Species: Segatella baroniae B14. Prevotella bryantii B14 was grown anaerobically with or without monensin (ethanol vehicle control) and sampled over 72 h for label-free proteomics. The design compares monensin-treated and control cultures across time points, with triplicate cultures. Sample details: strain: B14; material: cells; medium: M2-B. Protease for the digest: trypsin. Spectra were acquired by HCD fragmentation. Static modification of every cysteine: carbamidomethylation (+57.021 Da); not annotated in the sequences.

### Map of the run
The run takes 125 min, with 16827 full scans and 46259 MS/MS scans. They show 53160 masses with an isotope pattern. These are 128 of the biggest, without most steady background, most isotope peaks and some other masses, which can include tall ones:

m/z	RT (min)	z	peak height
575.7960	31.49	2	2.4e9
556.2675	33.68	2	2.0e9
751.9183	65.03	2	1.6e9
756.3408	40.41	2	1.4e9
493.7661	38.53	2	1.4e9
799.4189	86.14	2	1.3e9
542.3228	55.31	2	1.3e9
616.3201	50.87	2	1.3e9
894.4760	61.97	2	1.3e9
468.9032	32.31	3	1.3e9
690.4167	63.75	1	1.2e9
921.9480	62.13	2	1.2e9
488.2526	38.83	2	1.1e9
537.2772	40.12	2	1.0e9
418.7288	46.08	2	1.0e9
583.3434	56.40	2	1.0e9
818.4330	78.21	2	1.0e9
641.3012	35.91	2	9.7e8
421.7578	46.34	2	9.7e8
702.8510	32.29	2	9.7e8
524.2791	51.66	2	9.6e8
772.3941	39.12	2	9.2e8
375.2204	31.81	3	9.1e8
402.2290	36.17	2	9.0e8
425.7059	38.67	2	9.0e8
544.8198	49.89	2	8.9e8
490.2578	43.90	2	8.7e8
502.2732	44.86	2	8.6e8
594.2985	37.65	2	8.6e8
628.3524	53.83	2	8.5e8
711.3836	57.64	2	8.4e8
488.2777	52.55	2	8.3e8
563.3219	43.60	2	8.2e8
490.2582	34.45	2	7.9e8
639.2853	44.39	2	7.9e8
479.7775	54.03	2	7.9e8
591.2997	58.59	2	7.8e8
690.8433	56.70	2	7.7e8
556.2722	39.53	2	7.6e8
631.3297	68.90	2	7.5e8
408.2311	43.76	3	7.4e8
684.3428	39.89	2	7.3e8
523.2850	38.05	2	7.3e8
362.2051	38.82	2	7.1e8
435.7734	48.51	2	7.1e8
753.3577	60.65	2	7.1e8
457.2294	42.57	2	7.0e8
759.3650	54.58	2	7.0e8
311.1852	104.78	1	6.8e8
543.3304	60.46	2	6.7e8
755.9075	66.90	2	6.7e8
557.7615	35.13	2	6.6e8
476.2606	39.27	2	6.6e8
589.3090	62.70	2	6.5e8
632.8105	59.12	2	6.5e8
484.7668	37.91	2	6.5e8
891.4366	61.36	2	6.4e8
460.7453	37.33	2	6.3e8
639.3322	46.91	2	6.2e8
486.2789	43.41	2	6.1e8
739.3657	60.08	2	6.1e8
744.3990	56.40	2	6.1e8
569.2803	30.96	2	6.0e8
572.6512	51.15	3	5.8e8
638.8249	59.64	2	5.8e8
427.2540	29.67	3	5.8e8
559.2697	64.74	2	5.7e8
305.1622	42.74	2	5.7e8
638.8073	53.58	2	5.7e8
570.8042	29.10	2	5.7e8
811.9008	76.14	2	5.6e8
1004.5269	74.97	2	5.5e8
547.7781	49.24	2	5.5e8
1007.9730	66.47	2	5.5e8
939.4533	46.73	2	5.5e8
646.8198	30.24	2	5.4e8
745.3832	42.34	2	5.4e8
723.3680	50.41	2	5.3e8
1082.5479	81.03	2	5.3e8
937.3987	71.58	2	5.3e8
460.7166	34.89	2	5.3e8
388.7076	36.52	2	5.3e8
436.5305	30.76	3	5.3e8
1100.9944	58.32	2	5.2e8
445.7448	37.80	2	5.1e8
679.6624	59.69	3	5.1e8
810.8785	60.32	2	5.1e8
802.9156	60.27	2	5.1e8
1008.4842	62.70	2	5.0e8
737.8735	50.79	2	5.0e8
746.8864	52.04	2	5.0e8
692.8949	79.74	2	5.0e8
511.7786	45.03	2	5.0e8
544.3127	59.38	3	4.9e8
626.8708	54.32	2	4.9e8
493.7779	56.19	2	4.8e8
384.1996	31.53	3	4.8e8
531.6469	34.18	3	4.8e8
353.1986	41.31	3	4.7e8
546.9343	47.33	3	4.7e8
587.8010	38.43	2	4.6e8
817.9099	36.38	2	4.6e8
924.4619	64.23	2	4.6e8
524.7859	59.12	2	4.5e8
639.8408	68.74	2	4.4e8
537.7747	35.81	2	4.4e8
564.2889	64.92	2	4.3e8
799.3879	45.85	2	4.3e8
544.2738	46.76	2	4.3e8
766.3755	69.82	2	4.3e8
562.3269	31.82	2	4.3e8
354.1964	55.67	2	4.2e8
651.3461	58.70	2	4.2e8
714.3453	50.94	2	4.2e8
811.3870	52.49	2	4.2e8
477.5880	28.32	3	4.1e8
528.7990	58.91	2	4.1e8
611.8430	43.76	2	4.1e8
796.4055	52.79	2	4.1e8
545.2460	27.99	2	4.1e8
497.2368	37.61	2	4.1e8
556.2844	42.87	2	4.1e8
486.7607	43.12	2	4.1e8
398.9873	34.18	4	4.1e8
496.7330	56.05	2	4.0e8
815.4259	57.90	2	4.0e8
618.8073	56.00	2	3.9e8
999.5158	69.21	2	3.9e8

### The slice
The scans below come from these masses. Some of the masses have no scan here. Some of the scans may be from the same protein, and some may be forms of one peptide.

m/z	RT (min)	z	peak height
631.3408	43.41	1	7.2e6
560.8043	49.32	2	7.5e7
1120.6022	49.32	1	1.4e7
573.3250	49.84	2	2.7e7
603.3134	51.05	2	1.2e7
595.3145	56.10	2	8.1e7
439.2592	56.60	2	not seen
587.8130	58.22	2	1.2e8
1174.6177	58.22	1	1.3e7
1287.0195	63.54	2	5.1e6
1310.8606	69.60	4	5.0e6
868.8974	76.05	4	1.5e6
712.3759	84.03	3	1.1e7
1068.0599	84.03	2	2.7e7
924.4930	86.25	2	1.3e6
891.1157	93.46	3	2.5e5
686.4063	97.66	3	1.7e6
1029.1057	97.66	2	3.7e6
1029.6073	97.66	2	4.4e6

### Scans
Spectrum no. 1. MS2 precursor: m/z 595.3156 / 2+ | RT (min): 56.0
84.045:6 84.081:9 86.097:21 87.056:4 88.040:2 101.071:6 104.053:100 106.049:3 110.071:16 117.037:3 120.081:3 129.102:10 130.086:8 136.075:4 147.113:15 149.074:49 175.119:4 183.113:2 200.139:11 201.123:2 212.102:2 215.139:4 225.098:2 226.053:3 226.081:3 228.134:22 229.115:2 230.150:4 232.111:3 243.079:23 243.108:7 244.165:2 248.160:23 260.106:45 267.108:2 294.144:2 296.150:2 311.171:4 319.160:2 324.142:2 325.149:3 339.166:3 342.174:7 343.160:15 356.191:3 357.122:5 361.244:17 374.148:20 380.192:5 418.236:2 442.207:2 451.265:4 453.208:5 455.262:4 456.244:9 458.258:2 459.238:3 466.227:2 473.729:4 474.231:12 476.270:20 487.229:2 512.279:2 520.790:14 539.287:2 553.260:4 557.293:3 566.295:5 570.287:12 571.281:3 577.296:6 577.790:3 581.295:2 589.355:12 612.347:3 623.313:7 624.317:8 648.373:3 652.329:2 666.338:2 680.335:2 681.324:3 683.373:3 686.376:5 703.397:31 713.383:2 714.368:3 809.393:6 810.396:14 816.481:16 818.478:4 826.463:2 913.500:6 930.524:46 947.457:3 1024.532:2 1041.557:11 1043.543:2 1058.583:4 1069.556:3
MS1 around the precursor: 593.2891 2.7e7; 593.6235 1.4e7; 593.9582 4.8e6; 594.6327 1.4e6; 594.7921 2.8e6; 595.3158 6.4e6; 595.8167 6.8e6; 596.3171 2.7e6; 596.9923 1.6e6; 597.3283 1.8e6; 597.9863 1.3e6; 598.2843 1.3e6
Plausible peptides:
1. MQNINLDITK 99%
Explained peaks: imm. Q-NH3 = 84.045, imm. K-NH3 = 84.081, imm. L/I = 86.097, imm. N = 87.056, imm. D = 88.040, imm. Q = 101.071, imm. M = 104.053, y1-H2O = 129.102, y1-NH3 = 130.086, y1 = 147.113, int(NI-CO) = 200.139, int(LD-CO) = 201.123, int(IT) = 215.139, int(NI) = 228.134, int(LD) = 229.115, y2-H2O = 230.150, a2 = 232.111, b2-NH3 = 243.079, int(QN) = 243.108, y2 = 248.160, b2 = 260.106, int(NIN) = 342.174, int(NLD) = 343.160, int(QNI) = 356.191, b3-NH3 = 357.122, y3 = 361.244, b3 = 374.148, int(NINL) = 455.262, int(INLD) = 456.244, y4-H2O = 458.258, a4 = 459.238, y4 = 476.270, b4 = 487.229, y9-H2O^2 = 520.790, y5 = 589.355, y6-NH3 = 686.376, y6 = 703.397, y7 = 816.481, y8-NH3 = 913.500, y8 = 930.524, y9-NH3 = 1041.557, y9 = 1058.583
Probably co-isolated: LEHWGDYLR, 2+, precursor 594.79. Ions: y1 = 175.119, b3 = 380.192, y3 = 451.265, y4 = 566.295, y5 = 623.313, y6 = 809.393

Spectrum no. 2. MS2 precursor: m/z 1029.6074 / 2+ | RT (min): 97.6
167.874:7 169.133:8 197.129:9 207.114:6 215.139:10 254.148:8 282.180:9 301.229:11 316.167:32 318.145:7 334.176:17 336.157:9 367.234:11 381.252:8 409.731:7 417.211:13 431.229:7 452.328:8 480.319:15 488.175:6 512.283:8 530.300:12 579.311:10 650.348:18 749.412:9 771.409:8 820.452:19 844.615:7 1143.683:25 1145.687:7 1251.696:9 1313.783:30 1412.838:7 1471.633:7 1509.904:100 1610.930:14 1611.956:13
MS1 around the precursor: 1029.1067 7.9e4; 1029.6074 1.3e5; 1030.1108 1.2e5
Plausible peptides:
1. FSVLTPVGLLPIAVAGFDIK picked at isotope +1 99%
Explained peaks: int(PV-CO) = 169.133, int(PV) = 197.129, a2 = 207.114, int(LT) = 215.139, int(PVG) = 254.148, int(PIA) = 282.180, b3-H2O = 316.167, b3 = 334.176, int(PVGL) = 367.234, int(PVGLL) = 480.319, b5-H2O = 530.300, y5 = 579.311, y6 = 650.348, y7 = 749.412, y8 = 820.452, y11 = 1143.683, y13 = 1313.783, y14 = 1412.838, y15 = 1509.904, y16 = 1610.930

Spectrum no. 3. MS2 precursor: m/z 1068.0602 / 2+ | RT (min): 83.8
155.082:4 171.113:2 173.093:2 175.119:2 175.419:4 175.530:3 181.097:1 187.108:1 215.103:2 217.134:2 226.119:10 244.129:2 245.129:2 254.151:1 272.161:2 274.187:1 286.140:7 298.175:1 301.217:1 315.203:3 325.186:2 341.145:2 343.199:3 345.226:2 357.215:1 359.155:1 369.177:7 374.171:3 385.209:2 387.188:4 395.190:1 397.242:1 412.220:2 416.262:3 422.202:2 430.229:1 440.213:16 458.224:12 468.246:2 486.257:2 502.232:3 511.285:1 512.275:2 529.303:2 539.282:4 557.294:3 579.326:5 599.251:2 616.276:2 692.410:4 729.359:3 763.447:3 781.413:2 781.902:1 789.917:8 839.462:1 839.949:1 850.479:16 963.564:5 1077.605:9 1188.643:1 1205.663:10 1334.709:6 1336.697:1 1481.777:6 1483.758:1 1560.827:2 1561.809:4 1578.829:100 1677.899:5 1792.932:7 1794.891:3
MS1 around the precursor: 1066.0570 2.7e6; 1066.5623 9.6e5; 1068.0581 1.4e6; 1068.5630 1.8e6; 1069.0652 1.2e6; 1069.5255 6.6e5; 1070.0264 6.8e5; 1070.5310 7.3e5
Plausible peptides:
1. ATAVDVPFEQNISALYAAVR 99%
Explained peaks: b2-H2O = 155.082, int(AV) = 171.113, b2 = 173.093, y1 = 175.119, int(VD-CO) = 187.108, int(VD) = 215.103, int(PF-CO) = 217.134, b3-H2O = 226.119, b3 = 244.129, int(PF) = 245.129, int(TAV-H2O) = 254.151, int(TAV) = 272.161, y2 = 274.187, int(AVD) = 286.140, a4 = 315.203, b4-H2O = 325.186, b4 = 343.199, y3 = 345.226, int(PFE) = 374.171, int(AVDV) = 385.209, int(TAVD) = 387.188, y4 = 416.262, a5 = 430.229, b5-H2O = 440.213, b5 = 458.224, int(PFEQ) = 502.232, b6-H2O = 539.282, b6 = 557.294, y5 = 579.326, int(PFEQN) = 616.276, y6 = 692.410, int(PFEQNI) = 729.359, y7 = 763.447, y14^2 = 789.917, y8 = 850.479, y9 = 963.564, y10 = 1077.605, y11-NH3 = 1188.643, y11 = 1205.663, y12 = 1334.709, y13 = 1481.777, y14-H2O = 1560.827, y14-NH3 = 1561.809, y14 = 1578.829, y15 = 1677.899, y16 = 1792.932

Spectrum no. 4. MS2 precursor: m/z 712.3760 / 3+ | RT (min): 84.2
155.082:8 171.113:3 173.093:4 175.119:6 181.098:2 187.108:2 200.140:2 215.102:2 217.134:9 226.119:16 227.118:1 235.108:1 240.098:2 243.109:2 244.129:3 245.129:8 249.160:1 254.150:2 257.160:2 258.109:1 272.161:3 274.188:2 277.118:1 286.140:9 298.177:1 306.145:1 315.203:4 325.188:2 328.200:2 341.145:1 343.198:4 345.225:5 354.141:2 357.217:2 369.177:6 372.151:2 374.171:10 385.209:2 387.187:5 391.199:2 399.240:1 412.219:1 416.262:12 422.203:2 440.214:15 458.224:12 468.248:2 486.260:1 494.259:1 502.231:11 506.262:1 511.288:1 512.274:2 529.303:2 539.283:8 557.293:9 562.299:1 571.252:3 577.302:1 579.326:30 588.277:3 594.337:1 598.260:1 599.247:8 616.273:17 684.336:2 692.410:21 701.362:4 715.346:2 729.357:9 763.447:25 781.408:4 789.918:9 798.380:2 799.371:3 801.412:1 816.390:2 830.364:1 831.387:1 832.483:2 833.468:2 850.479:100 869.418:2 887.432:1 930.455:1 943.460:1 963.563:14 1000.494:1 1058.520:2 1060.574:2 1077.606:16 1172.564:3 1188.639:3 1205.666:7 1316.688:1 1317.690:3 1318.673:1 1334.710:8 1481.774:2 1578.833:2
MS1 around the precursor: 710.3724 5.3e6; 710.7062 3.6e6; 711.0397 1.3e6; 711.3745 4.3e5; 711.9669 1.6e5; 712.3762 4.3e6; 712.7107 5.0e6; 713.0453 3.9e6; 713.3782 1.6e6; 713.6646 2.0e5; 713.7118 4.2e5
Same neutral mass as scan 3, at another charge and at about the same time. Recurring here: that scan's y8, y9, y10, y11, y12, y13, y14 and y14^2.
Plausible peptides:
1. ATAVDVPFEQNISALYAAVR 99%
Explained peaks: b2-H2O = 155.082, int(AV) = 171.113, b2 = 173.093, y1 = 175.119, int(VD-CO) = 187.108, int(VD) = 215.102, int(PF-CO) = 217.134, b3-H2O = 226.119, int(YA) = 235.108, int(EQ-H2O) = 240.098, int(QN) = 243.109, b3 = 244.129, int(PF) = 245.129, int(TAV-H2O) = 254.150, y2-NH3 = 257.160, int(EQ) = 258.109, int(TAV) = 272.161, y2 = 274.188, int(FE) = 277.118, int(AVD) = 286.140, int(YAA) = 306.145, a4 = 315.203, b4-H2O = 325.188, y3-NH3 = 328.200, b4 = 343.198, y3 = 345.225, int(EQN-H2O) = 354.141, int(EQN) = 372.151, int(PFE) = 374.171, int(AVDV) = 385.209, int(TAVD) = 387.187, y4 = 416.262, b5-H2O = 440.214, b5 = 458.224, int(PFEQ) = 502.231, b6-H2O = 539.283, b6 = 557.293, y5-NH3 = 562.299, y5 = 579.326, y11-H2O^2 = 594.337, int(PFEQN) = 616.273, y6 = 692.410, int(PFEQNI) = 729.357, y7 = 763.447, y14-NH3^2 = 781.408, y14^2 = 789.918, b8 = 801.412, y8 = 850.479, b9 = 930.455, y9 = 963.563, b10 = 1058.520, y10-NH3 = 1060.574, y10 = 1077.606, b11 = 1172.564, y11-NH3 = 1188.639, y11 = 1205.666, y12-H2O = 1316.688, y12-NH3 = 1317.690, y12 = 1334.710, y13 = 1481.774, y14 = 1578.833

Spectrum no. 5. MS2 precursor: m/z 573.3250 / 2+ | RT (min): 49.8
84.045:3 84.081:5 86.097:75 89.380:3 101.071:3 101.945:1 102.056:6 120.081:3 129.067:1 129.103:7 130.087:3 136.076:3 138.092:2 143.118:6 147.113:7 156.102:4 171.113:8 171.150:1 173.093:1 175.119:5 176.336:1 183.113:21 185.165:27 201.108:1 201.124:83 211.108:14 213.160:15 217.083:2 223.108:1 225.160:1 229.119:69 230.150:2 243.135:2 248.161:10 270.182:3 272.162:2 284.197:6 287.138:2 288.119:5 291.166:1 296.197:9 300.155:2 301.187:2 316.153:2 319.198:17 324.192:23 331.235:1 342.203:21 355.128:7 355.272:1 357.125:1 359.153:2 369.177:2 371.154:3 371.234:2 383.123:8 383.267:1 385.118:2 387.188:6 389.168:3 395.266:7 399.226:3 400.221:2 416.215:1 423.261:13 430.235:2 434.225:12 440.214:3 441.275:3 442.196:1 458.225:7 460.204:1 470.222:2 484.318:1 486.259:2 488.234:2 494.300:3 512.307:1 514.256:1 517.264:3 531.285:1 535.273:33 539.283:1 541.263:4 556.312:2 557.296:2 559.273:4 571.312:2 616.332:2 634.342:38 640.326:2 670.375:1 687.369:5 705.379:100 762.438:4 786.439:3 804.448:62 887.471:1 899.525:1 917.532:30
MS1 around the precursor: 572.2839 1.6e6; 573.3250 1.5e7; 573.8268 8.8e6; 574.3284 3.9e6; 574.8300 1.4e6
Plausible peptides:
1. EVIVAVTDATK 99%
Explained peaks: imm. E-H2O = 84.045, imm. K-NH3 = 84.081, imm. L/I = 86.097, a1 = 102.056, y1-H2O = 129.103, y1-NH3 = 130.087, int(VA-CO) = 143.118, y1 = 147.113, int(VA) = 171.113, int(AT) = 173.093, int(VI-CO) = 185.165, a2 = 201.124, b2-H2O = 211.108, int(VI) = 213.160, int(TD) = 217.083, b2 = 229.119, y2-H2O = 230.150, y2 = 248.161, int(VAV) = 270.182, int(AVT) = 272.162, int(IVA) = 284.197, int(TDA) = 288.119, y3-H2O = 301.187, int(VTD) = 316.153, y3 = 319.198, b3-H2O = 324.192, b3 = 342.203, int(VIVA) = 383.267, int(AVTD) = 387.188, int(TDAT) = 389.168, y4-H2O = 416.215, b4-H2O = 423.261, y4 = 434.225, b4 = 441.275, b5-H2O = 494.300, b5 = 512.307, y5-H2O = 517.264, y5 = 535.273, y6-H2O = 616.332, y6 = 634.342, y7-H2O = 687.369, y7 = 705.379, y8-H2O = 786.439, y8 = 804.448, y9-H2O = 899.525, y9 = 917.532

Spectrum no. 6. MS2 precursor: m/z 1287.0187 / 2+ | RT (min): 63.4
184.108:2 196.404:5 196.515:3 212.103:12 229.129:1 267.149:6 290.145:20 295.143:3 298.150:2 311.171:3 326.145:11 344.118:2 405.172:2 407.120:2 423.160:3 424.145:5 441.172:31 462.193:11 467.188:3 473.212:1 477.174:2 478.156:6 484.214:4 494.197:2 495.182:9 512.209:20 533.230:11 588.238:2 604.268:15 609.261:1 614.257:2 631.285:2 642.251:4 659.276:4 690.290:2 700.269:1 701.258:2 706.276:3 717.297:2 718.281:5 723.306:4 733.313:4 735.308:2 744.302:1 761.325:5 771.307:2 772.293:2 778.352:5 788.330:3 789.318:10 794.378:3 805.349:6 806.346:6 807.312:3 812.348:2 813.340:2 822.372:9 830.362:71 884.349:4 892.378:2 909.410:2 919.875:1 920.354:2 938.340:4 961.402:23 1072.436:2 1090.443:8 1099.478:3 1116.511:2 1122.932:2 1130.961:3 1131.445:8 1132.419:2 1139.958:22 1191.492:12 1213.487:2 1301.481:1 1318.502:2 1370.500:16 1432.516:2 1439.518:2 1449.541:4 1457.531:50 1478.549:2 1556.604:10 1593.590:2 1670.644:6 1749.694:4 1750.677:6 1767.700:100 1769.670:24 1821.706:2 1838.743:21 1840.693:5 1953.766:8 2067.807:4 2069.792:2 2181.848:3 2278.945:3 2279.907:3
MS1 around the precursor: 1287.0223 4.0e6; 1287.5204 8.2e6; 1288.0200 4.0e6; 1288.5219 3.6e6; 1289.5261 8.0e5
Plausible peptides: no confident match

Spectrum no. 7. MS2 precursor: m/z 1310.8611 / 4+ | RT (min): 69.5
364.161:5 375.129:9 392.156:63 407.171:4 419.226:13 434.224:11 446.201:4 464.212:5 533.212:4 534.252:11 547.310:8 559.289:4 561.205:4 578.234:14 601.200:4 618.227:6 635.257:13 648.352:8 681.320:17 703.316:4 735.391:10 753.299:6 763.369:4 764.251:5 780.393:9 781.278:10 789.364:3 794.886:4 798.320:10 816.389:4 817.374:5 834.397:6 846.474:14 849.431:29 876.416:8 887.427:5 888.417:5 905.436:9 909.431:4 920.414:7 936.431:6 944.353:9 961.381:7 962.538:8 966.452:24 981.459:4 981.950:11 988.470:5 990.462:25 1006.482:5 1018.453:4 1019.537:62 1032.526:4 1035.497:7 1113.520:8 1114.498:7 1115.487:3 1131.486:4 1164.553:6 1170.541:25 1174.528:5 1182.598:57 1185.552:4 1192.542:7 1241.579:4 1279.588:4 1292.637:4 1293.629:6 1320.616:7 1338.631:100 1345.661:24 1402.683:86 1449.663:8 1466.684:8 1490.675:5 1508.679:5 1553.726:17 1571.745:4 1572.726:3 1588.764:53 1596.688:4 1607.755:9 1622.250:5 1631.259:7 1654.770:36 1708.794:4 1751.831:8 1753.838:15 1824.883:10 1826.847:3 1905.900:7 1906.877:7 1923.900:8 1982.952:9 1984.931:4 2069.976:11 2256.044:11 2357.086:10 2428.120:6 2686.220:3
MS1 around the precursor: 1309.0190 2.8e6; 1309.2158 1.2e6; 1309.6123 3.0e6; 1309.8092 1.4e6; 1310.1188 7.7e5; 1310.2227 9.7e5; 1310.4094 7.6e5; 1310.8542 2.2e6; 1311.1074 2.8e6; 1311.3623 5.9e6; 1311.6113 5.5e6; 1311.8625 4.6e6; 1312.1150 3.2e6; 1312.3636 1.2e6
Plausible peptides: no reliable match

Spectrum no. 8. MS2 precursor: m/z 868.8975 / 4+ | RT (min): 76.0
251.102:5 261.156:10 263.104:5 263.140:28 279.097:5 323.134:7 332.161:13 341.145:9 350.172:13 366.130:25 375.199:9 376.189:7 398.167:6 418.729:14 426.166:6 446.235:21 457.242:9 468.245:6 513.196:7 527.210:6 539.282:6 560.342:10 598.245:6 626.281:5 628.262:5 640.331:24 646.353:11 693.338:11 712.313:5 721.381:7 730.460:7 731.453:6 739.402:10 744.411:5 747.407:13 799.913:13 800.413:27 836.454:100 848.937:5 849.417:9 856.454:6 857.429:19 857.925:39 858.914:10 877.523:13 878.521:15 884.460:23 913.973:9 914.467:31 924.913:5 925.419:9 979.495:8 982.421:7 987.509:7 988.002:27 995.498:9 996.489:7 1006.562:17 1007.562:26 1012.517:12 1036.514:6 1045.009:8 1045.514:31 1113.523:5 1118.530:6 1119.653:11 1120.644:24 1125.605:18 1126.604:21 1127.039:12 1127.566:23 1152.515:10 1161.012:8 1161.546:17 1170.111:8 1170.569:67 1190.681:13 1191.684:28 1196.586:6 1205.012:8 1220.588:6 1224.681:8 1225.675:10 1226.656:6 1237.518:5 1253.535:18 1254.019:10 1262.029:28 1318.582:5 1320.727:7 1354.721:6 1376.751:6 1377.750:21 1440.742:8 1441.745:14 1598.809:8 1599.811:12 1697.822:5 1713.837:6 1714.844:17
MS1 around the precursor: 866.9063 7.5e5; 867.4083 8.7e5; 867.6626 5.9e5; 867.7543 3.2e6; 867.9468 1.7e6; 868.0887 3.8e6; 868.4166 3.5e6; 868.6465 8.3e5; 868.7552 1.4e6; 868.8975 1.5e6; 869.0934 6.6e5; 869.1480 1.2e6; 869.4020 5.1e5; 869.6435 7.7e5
Plausible peptides: no reliable match

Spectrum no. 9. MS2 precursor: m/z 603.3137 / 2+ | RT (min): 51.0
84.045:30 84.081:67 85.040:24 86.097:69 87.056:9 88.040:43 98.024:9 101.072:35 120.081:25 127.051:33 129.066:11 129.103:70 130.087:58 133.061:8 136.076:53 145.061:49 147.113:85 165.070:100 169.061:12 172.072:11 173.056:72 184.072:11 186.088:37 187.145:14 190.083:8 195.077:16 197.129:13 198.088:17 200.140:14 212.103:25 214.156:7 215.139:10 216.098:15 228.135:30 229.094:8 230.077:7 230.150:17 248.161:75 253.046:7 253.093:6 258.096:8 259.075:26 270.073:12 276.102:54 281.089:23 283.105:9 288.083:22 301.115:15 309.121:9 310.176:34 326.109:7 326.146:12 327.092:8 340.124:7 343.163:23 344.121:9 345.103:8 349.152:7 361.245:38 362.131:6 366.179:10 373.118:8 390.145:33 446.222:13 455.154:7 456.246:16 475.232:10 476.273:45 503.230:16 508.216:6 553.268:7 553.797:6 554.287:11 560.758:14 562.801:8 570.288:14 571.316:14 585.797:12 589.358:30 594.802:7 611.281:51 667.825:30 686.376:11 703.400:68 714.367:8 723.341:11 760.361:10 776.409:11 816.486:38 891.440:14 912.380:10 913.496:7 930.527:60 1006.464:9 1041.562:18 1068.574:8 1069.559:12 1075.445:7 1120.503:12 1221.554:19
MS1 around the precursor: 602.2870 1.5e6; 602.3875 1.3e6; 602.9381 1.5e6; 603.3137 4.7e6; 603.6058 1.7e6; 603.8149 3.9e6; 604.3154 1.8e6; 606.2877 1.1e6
Compared with scan 1, the neutral mass is about 16.00 Da heavier. The peaks in common include that scan's y1, y2, y3, y4, y5, y6, y7 and y8. Moved by the same mass: that scan's b2 to 276.102, b3 to 390.145, b4 to 503.230.
Plausible peptides:
1. M[+15.9949]QNINLDITK 99%
Explained peaks: imm. Q-NH3 = 84.045, imm. K-NH3 = 84.081, imm. L/I = 86.097, imm. N = 87.056, imm. D = 88.040, imm. Q = 101.072, y1-H2O = 129.103, y1-NH3 = 130.087, y1 = 147.113, b2-CH4SO = 212.103, y2-H2O = 230.150, y2 = 248.161, b2-NH3 = 259.075, b2 = 276.102, b3-CH4SO = 326.146, int(NLD) = 343.163, y3 = 361.245, b3-NH3 = 373.118, b3 = 390.145, int(INLD) = 456.246, a4 = 475.232, y4 = 476.273, b4 = 503.230, precursor-CH4SO^2 = 571.316, y5 = 589.358, precursor-NH3^2 = 594.802, y6-NH3 = 686.376, y6 = 703.400, y7 = 816.486, y8-NH3 = 913.496, y8 = 930.527, y9-NH3 = 1041.562

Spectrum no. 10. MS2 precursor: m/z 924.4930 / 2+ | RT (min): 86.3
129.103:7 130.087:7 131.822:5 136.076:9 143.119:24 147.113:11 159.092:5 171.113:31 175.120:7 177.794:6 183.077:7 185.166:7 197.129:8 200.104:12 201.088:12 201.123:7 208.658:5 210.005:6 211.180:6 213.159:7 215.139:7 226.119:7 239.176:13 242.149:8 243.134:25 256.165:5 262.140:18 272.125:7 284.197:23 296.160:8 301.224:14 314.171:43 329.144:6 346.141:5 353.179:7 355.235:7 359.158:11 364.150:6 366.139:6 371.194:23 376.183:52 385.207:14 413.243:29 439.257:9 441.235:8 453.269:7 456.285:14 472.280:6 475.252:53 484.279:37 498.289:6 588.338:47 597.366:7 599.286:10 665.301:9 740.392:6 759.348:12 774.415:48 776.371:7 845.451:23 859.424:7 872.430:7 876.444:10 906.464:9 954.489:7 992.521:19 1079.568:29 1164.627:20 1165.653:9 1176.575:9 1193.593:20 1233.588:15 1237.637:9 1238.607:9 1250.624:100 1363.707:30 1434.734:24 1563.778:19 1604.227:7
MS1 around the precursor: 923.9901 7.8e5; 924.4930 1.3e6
Plausible peptides:
1. AVIEALGNSFAWLVNDK picked at isotope +1 99%
Explained peaks: y1-H2O = 129.103, y1-NH3 = 130.087, a2 = 143.119, y1 = 147.113, imm. W = 159.092, b2 = 171.113, int(EA-H2O) = 183.077, int(VI-CO) = 185.166, int(EA) = 201.088, int(VI) = 213.159, int(IE-CO) = 215.139, int(ALG) = 242.149, int(IE) = 243.134, y2 = 262.140, b3 = 284.197, int(IEA-H2O) = 296.160, int(IEA) = 314.171, int(VND) = 329.144, y3-NH3 = 359.158, int(EALG) = 371.194, y3 = 376.183, b4 = 413.243, a5 = 456.285, y4 = 475.252, b5 = 484.279, y5 = 588.338, b6 = 597.366, y6 = 774.415, y7 = 845.451, y8 = 992.521, y9 = 1079.568, y10-NH3 = 1176.575, y10 = 1193.593, y11-NH3 = 1233.588, y11 = 1250.624, y12 = 1363.707, y13 = 1434.734, y14 = 1563.778

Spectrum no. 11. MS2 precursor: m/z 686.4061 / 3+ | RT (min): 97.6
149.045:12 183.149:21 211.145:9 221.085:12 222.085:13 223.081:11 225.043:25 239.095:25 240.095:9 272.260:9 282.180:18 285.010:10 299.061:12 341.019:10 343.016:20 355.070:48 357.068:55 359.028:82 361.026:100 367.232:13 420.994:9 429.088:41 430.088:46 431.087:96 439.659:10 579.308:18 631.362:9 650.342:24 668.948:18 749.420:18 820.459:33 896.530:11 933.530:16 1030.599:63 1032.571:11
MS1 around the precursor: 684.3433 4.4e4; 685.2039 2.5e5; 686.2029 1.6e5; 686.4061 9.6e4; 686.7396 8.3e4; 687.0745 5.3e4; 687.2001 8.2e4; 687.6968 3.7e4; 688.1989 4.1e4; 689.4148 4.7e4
Plausible peptides:
1. FSVLTPVGLLPIAVAGFDIK 90%
Explained peaks: y5 = 579.308, y6 = 650.342, y7 = 749.420, y8 = 820.459, b9-H2O = 896.530, y9 = 933.530, y10 = 1030.599

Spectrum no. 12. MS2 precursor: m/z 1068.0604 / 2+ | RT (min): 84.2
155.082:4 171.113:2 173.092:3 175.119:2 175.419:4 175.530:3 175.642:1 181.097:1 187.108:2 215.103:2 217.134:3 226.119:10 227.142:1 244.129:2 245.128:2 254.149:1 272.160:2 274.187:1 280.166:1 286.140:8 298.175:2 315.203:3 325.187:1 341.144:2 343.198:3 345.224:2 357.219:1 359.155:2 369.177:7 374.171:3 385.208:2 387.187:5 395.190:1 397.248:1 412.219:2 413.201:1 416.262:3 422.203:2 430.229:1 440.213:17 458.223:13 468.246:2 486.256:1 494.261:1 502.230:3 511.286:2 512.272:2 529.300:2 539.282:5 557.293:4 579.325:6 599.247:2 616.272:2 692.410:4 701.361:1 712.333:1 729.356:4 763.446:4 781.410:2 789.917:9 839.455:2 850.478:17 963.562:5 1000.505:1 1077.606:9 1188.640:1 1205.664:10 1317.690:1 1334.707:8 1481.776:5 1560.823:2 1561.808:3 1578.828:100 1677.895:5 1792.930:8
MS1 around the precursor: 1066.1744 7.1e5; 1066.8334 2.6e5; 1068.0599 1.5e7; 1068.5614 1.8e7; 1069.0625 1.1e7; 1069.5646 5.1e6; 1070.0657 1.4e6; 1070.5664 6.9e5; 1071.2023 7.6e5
The same neutral mass as scan 4, in a different charge state and at about the same time. The peaks in common include that scan's y8, y9, y10, y11, y12, y13, y14 and y14^2.
Plausible peptides:
1. ATAVDVPFEQNISALYAAVR 99%
Explained peaks: b2-H2O = 155.082, int(AV) = 171.113, b2 = 173.092, y1 = 175.119, int(VD-CO) = 187.108, int(VD) = 215.103, int(PF-CO) = 217.134, b3-H2O = 226.119, b3 = 244.129, int(PF) = 245.128, int(TAV-H2O) = 254.149, int(TAV) = 272.160, y2 = 274.187, int(AVD) = 286.140, a4 = 315.203, b4-H2O = 325.187, b4 = 343.198, y3 = 345.224, int(PFE) = 374.171, int(AVDV) = 385.208, int(TAVD) = 387.187, y4 = 416.262, a5 = 430.229, b5-H2O = 440.213, b5 = 458.223, int(PFEQ) = 502.230, a6 = 529.300, b6-H2O = 539.282, b6 = 557.293, y5 = 579.325, int(PFEQN) = 616.272, y6 = 692.410, int(PFEQNI) = 729.356, y7 = 763.446, y14-NH3^2 = 781.410, y14^2 = 789.917, y15^2 = 839.455, y8 = 850.478, y9 = 963.562, y10 = 1077.606, y11-NH3 = 1188.640, y11 = 1205.664, y12-NH3 = 1317.690, y12 = 1334.707, y13 = 1481.776, y14-H2O = 1560.823, y14-NH3 = 1561.808, y14 = 1578.828, y15 = 1677.895, y16 = 1792.930

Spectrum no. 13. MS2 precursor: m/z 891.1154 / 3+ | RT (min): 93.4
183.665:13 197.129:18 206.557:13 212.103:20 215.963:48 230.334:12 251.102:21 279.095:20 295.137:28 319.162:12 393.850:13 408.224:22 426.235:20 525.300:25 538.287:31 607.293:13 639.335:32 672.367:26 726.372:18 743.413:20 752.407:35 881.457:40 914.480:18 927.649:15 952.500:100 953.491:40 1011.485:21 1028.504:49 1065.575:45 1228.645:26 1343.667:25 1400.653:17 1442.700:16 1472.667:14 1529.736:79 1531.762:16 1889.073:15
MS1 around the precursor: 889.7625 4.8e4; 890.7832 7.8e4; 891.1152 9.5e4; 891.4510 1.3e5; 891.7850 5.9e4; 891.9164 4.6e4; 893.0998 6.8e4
Plausible peptides:
1. NPTIVFAGNNIGEDYLAELTDYLK picked at isotope +1 98%
Explained peaks: b2 = 212.103, int(DY-CO) = 251.102, int(DY) = 279.095, b3-H2O = 295.137, b4-H2O = 408.224, b4 = 426.235, b5 = 525.300, y4 = 538.287, y5 = 639.335, b6 = 672.367, b7-NH3 = 726.372, b7 = 743.413, y6 = 752.407, y7 = 881.457, b9 = 914.480, y8 = 952.500, b10-NH3 = 1011.485, b10 = 1028.504, y9 = 1065.575, y10 = 1228.645, y11 = 1343.667, b14 = 1442.700, y13 = 1529.736

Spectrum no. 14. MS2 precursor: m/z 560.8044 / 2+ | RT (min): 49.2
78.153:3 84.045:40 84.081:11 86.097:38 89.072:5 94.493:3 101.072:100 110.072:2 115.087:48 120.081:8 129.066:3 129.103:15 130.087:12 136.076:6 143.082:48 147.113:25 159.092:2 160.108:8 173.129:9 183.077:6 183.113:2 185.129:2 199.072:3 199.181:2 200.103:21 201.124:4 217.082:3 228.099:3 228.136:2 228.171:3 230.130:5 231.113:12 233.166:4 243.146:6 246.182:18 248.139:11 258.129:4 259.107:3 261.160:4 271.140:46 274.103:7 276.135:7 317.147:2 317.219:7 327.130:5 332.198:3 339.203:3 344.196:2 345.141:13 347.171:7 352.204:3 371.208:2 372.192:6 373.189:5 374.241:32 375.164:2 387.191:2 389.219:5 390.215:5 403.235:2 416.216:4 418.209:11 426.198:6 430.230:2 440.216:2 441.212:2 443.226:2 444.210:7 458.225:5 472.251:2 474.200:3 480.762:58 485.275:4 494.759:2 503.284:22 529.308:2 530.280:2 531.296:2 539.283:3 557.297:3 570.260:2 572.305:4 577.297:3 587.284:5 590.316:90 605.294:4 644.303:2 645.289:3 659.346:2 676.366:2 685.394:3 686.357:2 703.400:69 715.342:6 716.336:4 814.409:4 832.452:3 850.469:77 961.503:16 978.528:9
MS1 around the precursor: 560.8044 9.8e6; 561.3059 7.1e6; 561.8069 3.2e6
Plausible peptides:
1. AAQFLSEGAVK 99%
Explained peaks: imm. E-H2O = 84.045, imm. K-NH3 = 84.081, imm. L/I = 86.097, imm. Q = 101.072, a2 = 115.087, imm. F = 120.081, int(GA) = 129.066, y1-H2O = 129.103, y1-NH3 = 130.087, b2 = 143.082, y1 = 147.113, int(LS-CO) = 173.129, int(LS-H2O) = 183.113, int(SE-H2O) = 199.072, int(AQ) = 200.103, int(LS) = 201.124, int(SE) = 217.082, int(GAV) = 228.136, y2-H2O = 228.171, int(FL-CO) = 233.166, a3 = 243.146, y2 = 246.182, int(QF-CO) = 248.139, int(FL) = 261.160, b3 = 271.140, int(SEG) = 274.103, int(QF) = 276.135, y3 = 317.219, int(SEGA) = 345.141, int(AQF) = 347.171, y7^2 = 352.204, y4 = 374.241, int(LSEG) = 387.191, int(QFL) = 389.219, a4 = 390.215, b4 = 418.209, y9-H2O^2 = 480.762, y5-H2O = 485.275, y5 = 503.284, b5 = 531.296, y6-H2O = 572.305, y6 = 590.316, y7-H2O = 685.394, y7 = 703.400, y8-H2O = 832.452, y8 = 850.469, y9-NH3 = 961.503, y9 = 978.528

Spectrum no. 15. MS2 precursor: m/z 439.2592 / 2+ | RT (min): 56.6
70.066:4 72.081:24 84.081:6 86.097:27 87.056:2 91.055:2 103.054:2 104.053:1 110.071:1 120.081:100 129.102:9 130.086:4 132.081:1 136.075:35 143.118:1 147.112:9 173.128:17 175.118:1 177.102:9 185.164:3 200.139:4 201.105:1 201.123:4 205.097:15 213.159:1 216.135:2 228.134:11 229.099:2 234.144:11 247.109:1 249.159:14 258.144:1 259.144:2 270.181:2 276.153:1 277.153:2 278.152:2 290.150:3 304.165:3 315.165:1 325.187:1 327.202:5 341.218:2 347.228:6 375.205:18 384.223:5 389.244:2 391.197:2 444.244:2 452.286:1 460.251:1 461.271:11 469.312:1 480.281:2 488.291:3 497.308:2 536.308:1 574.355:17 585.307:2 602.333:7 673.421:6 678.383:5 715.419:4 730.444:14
Plausible peptides:
1. FGVINISK 99%
Explained peaks: imm. V = 72.081, imm. K-NH3 = 84.081, imm. L/I = 86.097, imm. N = 87.056, imm. F = 120.081, y1-H2O = 129.102, y1-NH3 = 130.086, y1 = 147.112, int(IS-CO) = 173.128, a2 = 177.102, int(VI-CO) = 185.164, int(IN-CO) = 200.139, int(IS) = 201.123, b2 = 205.097, int(VI) = 213.159, y2-H2O = 216.135, int(IN) = 228.134, y2 = 234.144, int(GVI) = 270.181, b3 = 304.165, int(NIS) = 315.165, int(VIN) = 327.202, int(INI) = 341.218, y3 = 347.228, int(GVIN) = 384.223, y4-NH3 = 444.244, y4 = 461.271, y5 = 574.355, y6 = 673.421, y7 = 730.444
Probably co-isolated: YLNLPMK, 2+, precursor 439.74. Ions: b2 = 277.153, y2 = 278.152, y3 = 375.205, b3 = 391.197, y4 = 488.291, y5 = 602.333, y6 = 715.419

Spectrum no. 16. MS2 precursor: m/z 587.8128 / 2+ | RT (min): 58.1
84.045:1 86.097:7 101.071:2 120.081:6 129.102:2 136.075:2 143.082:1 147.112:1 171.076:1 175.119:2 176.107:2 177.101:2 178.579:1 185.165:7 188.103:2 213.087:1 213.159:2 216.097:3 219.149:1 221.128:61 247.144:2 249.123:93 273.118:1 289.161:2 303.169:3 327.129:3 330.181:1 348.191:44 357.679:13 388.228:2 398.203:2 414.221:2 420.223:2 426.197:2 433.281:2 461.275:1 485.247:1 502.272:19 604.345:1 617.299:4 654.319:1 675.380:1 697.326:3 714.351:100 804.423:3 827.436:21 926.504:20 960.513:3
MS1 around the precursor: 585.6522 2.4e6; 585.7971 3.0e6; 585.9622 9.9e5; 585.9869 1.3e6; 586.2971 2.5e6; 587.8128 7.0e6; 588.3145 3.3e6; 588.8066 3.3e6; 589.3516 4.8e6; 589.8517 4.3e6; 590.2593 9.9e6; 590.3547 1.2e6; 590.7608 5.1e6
Plausible peptides:
1. TFVIPDNVGGR 99%
Explained peaks: imm. L/I = 86.097, imm. F = 120.081, y1 = 175.119, int(VI-CO) = 185.165, int(PD) = 213.087, int(VI) = 213.159, int(FV-CO) = 219.149, a2 = 221.128, int(FV) = 247.144, b2 = 249.123, y3 = 289.161, int(PDN) = 327.129, b3-H2O = 330.181, b3 = 348.191, y7^2 = 357.679, y4 = 388.228, y8^2 = 414.221, int(PDNV) = 426.197, a4 = 433.281, b4 = 461.275, y5-NH3 = 485.247, y5 = 502.272, y6 = 617.299, y7-NH3 = 697.326, y7 = 714.351, y8 = 827.436, y9 = 926.504
Probably co-isolated: NTGVEAAISWK, 2+, precursor 588.31. Ions: y1 = 147.112, b2 = 216.097, b3 = 273.118, y3 = 420.223, y5 = 604.345, y6 = 675.380, y7 = 804.423, y9 = 960.513

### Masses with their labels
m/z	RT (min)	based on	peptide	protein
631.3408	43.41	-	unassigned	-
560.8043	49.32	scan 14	AAQFLSEGAVK	pgi
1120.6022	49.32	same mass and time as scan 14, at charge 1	AAQFLSEGAVK	pgi
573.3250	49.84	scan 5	EVIVAVTDATK	pgi
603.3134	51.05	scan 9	M[+15.9949]QNINLDITK	pgi
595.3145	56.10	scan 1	MQNINLDITK	pgi
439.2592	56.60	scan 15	FGVINISK	pgi
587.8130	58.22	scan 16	TFVIPDNVGGR	pgi
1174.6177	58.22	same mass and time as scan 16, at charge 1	TFVIPDNVGGR	pgi
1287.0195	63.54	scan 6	unassigned	-
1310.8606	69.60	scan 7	unassigned	-
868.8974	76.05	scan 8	unassigned	-
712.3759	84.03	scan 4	ATAVDVPFEQNISALYAAVR	pgi
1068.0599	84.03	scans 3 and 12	ATAVDVPFEQNISALYAAVR	pgi
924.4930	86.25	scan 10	AVIEALGNSFAWLVNDK picked at isotope +1	pgi
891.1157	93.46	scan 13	NPTIVFAGNNIGEDYLAELTDYLK picked at isotope +1	pgi
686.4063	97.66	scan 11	FSVLTPVGLLPIAVAGFDIK	pgi
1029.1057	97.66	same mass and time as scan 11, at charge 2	FSVLTPVGLLPIAVAGFDIK	pgi
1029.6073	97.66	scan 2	FSVLTPVGLLPIAVAGFDIK picked at isotope +1	pgi

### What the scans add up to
- Scans 1, 2, 3, 4, 5, 9, 10, 11, 12, 13, 14, 15 and 16: 9 peptides of Glucose-6-phosphate isomerase (pgi, D8DW79, Segatella baroniae). These scans cover residues 1-21, 90-106, 108-131, 135-142, 171-181, 195-225 and 237-256 of its 452 residues.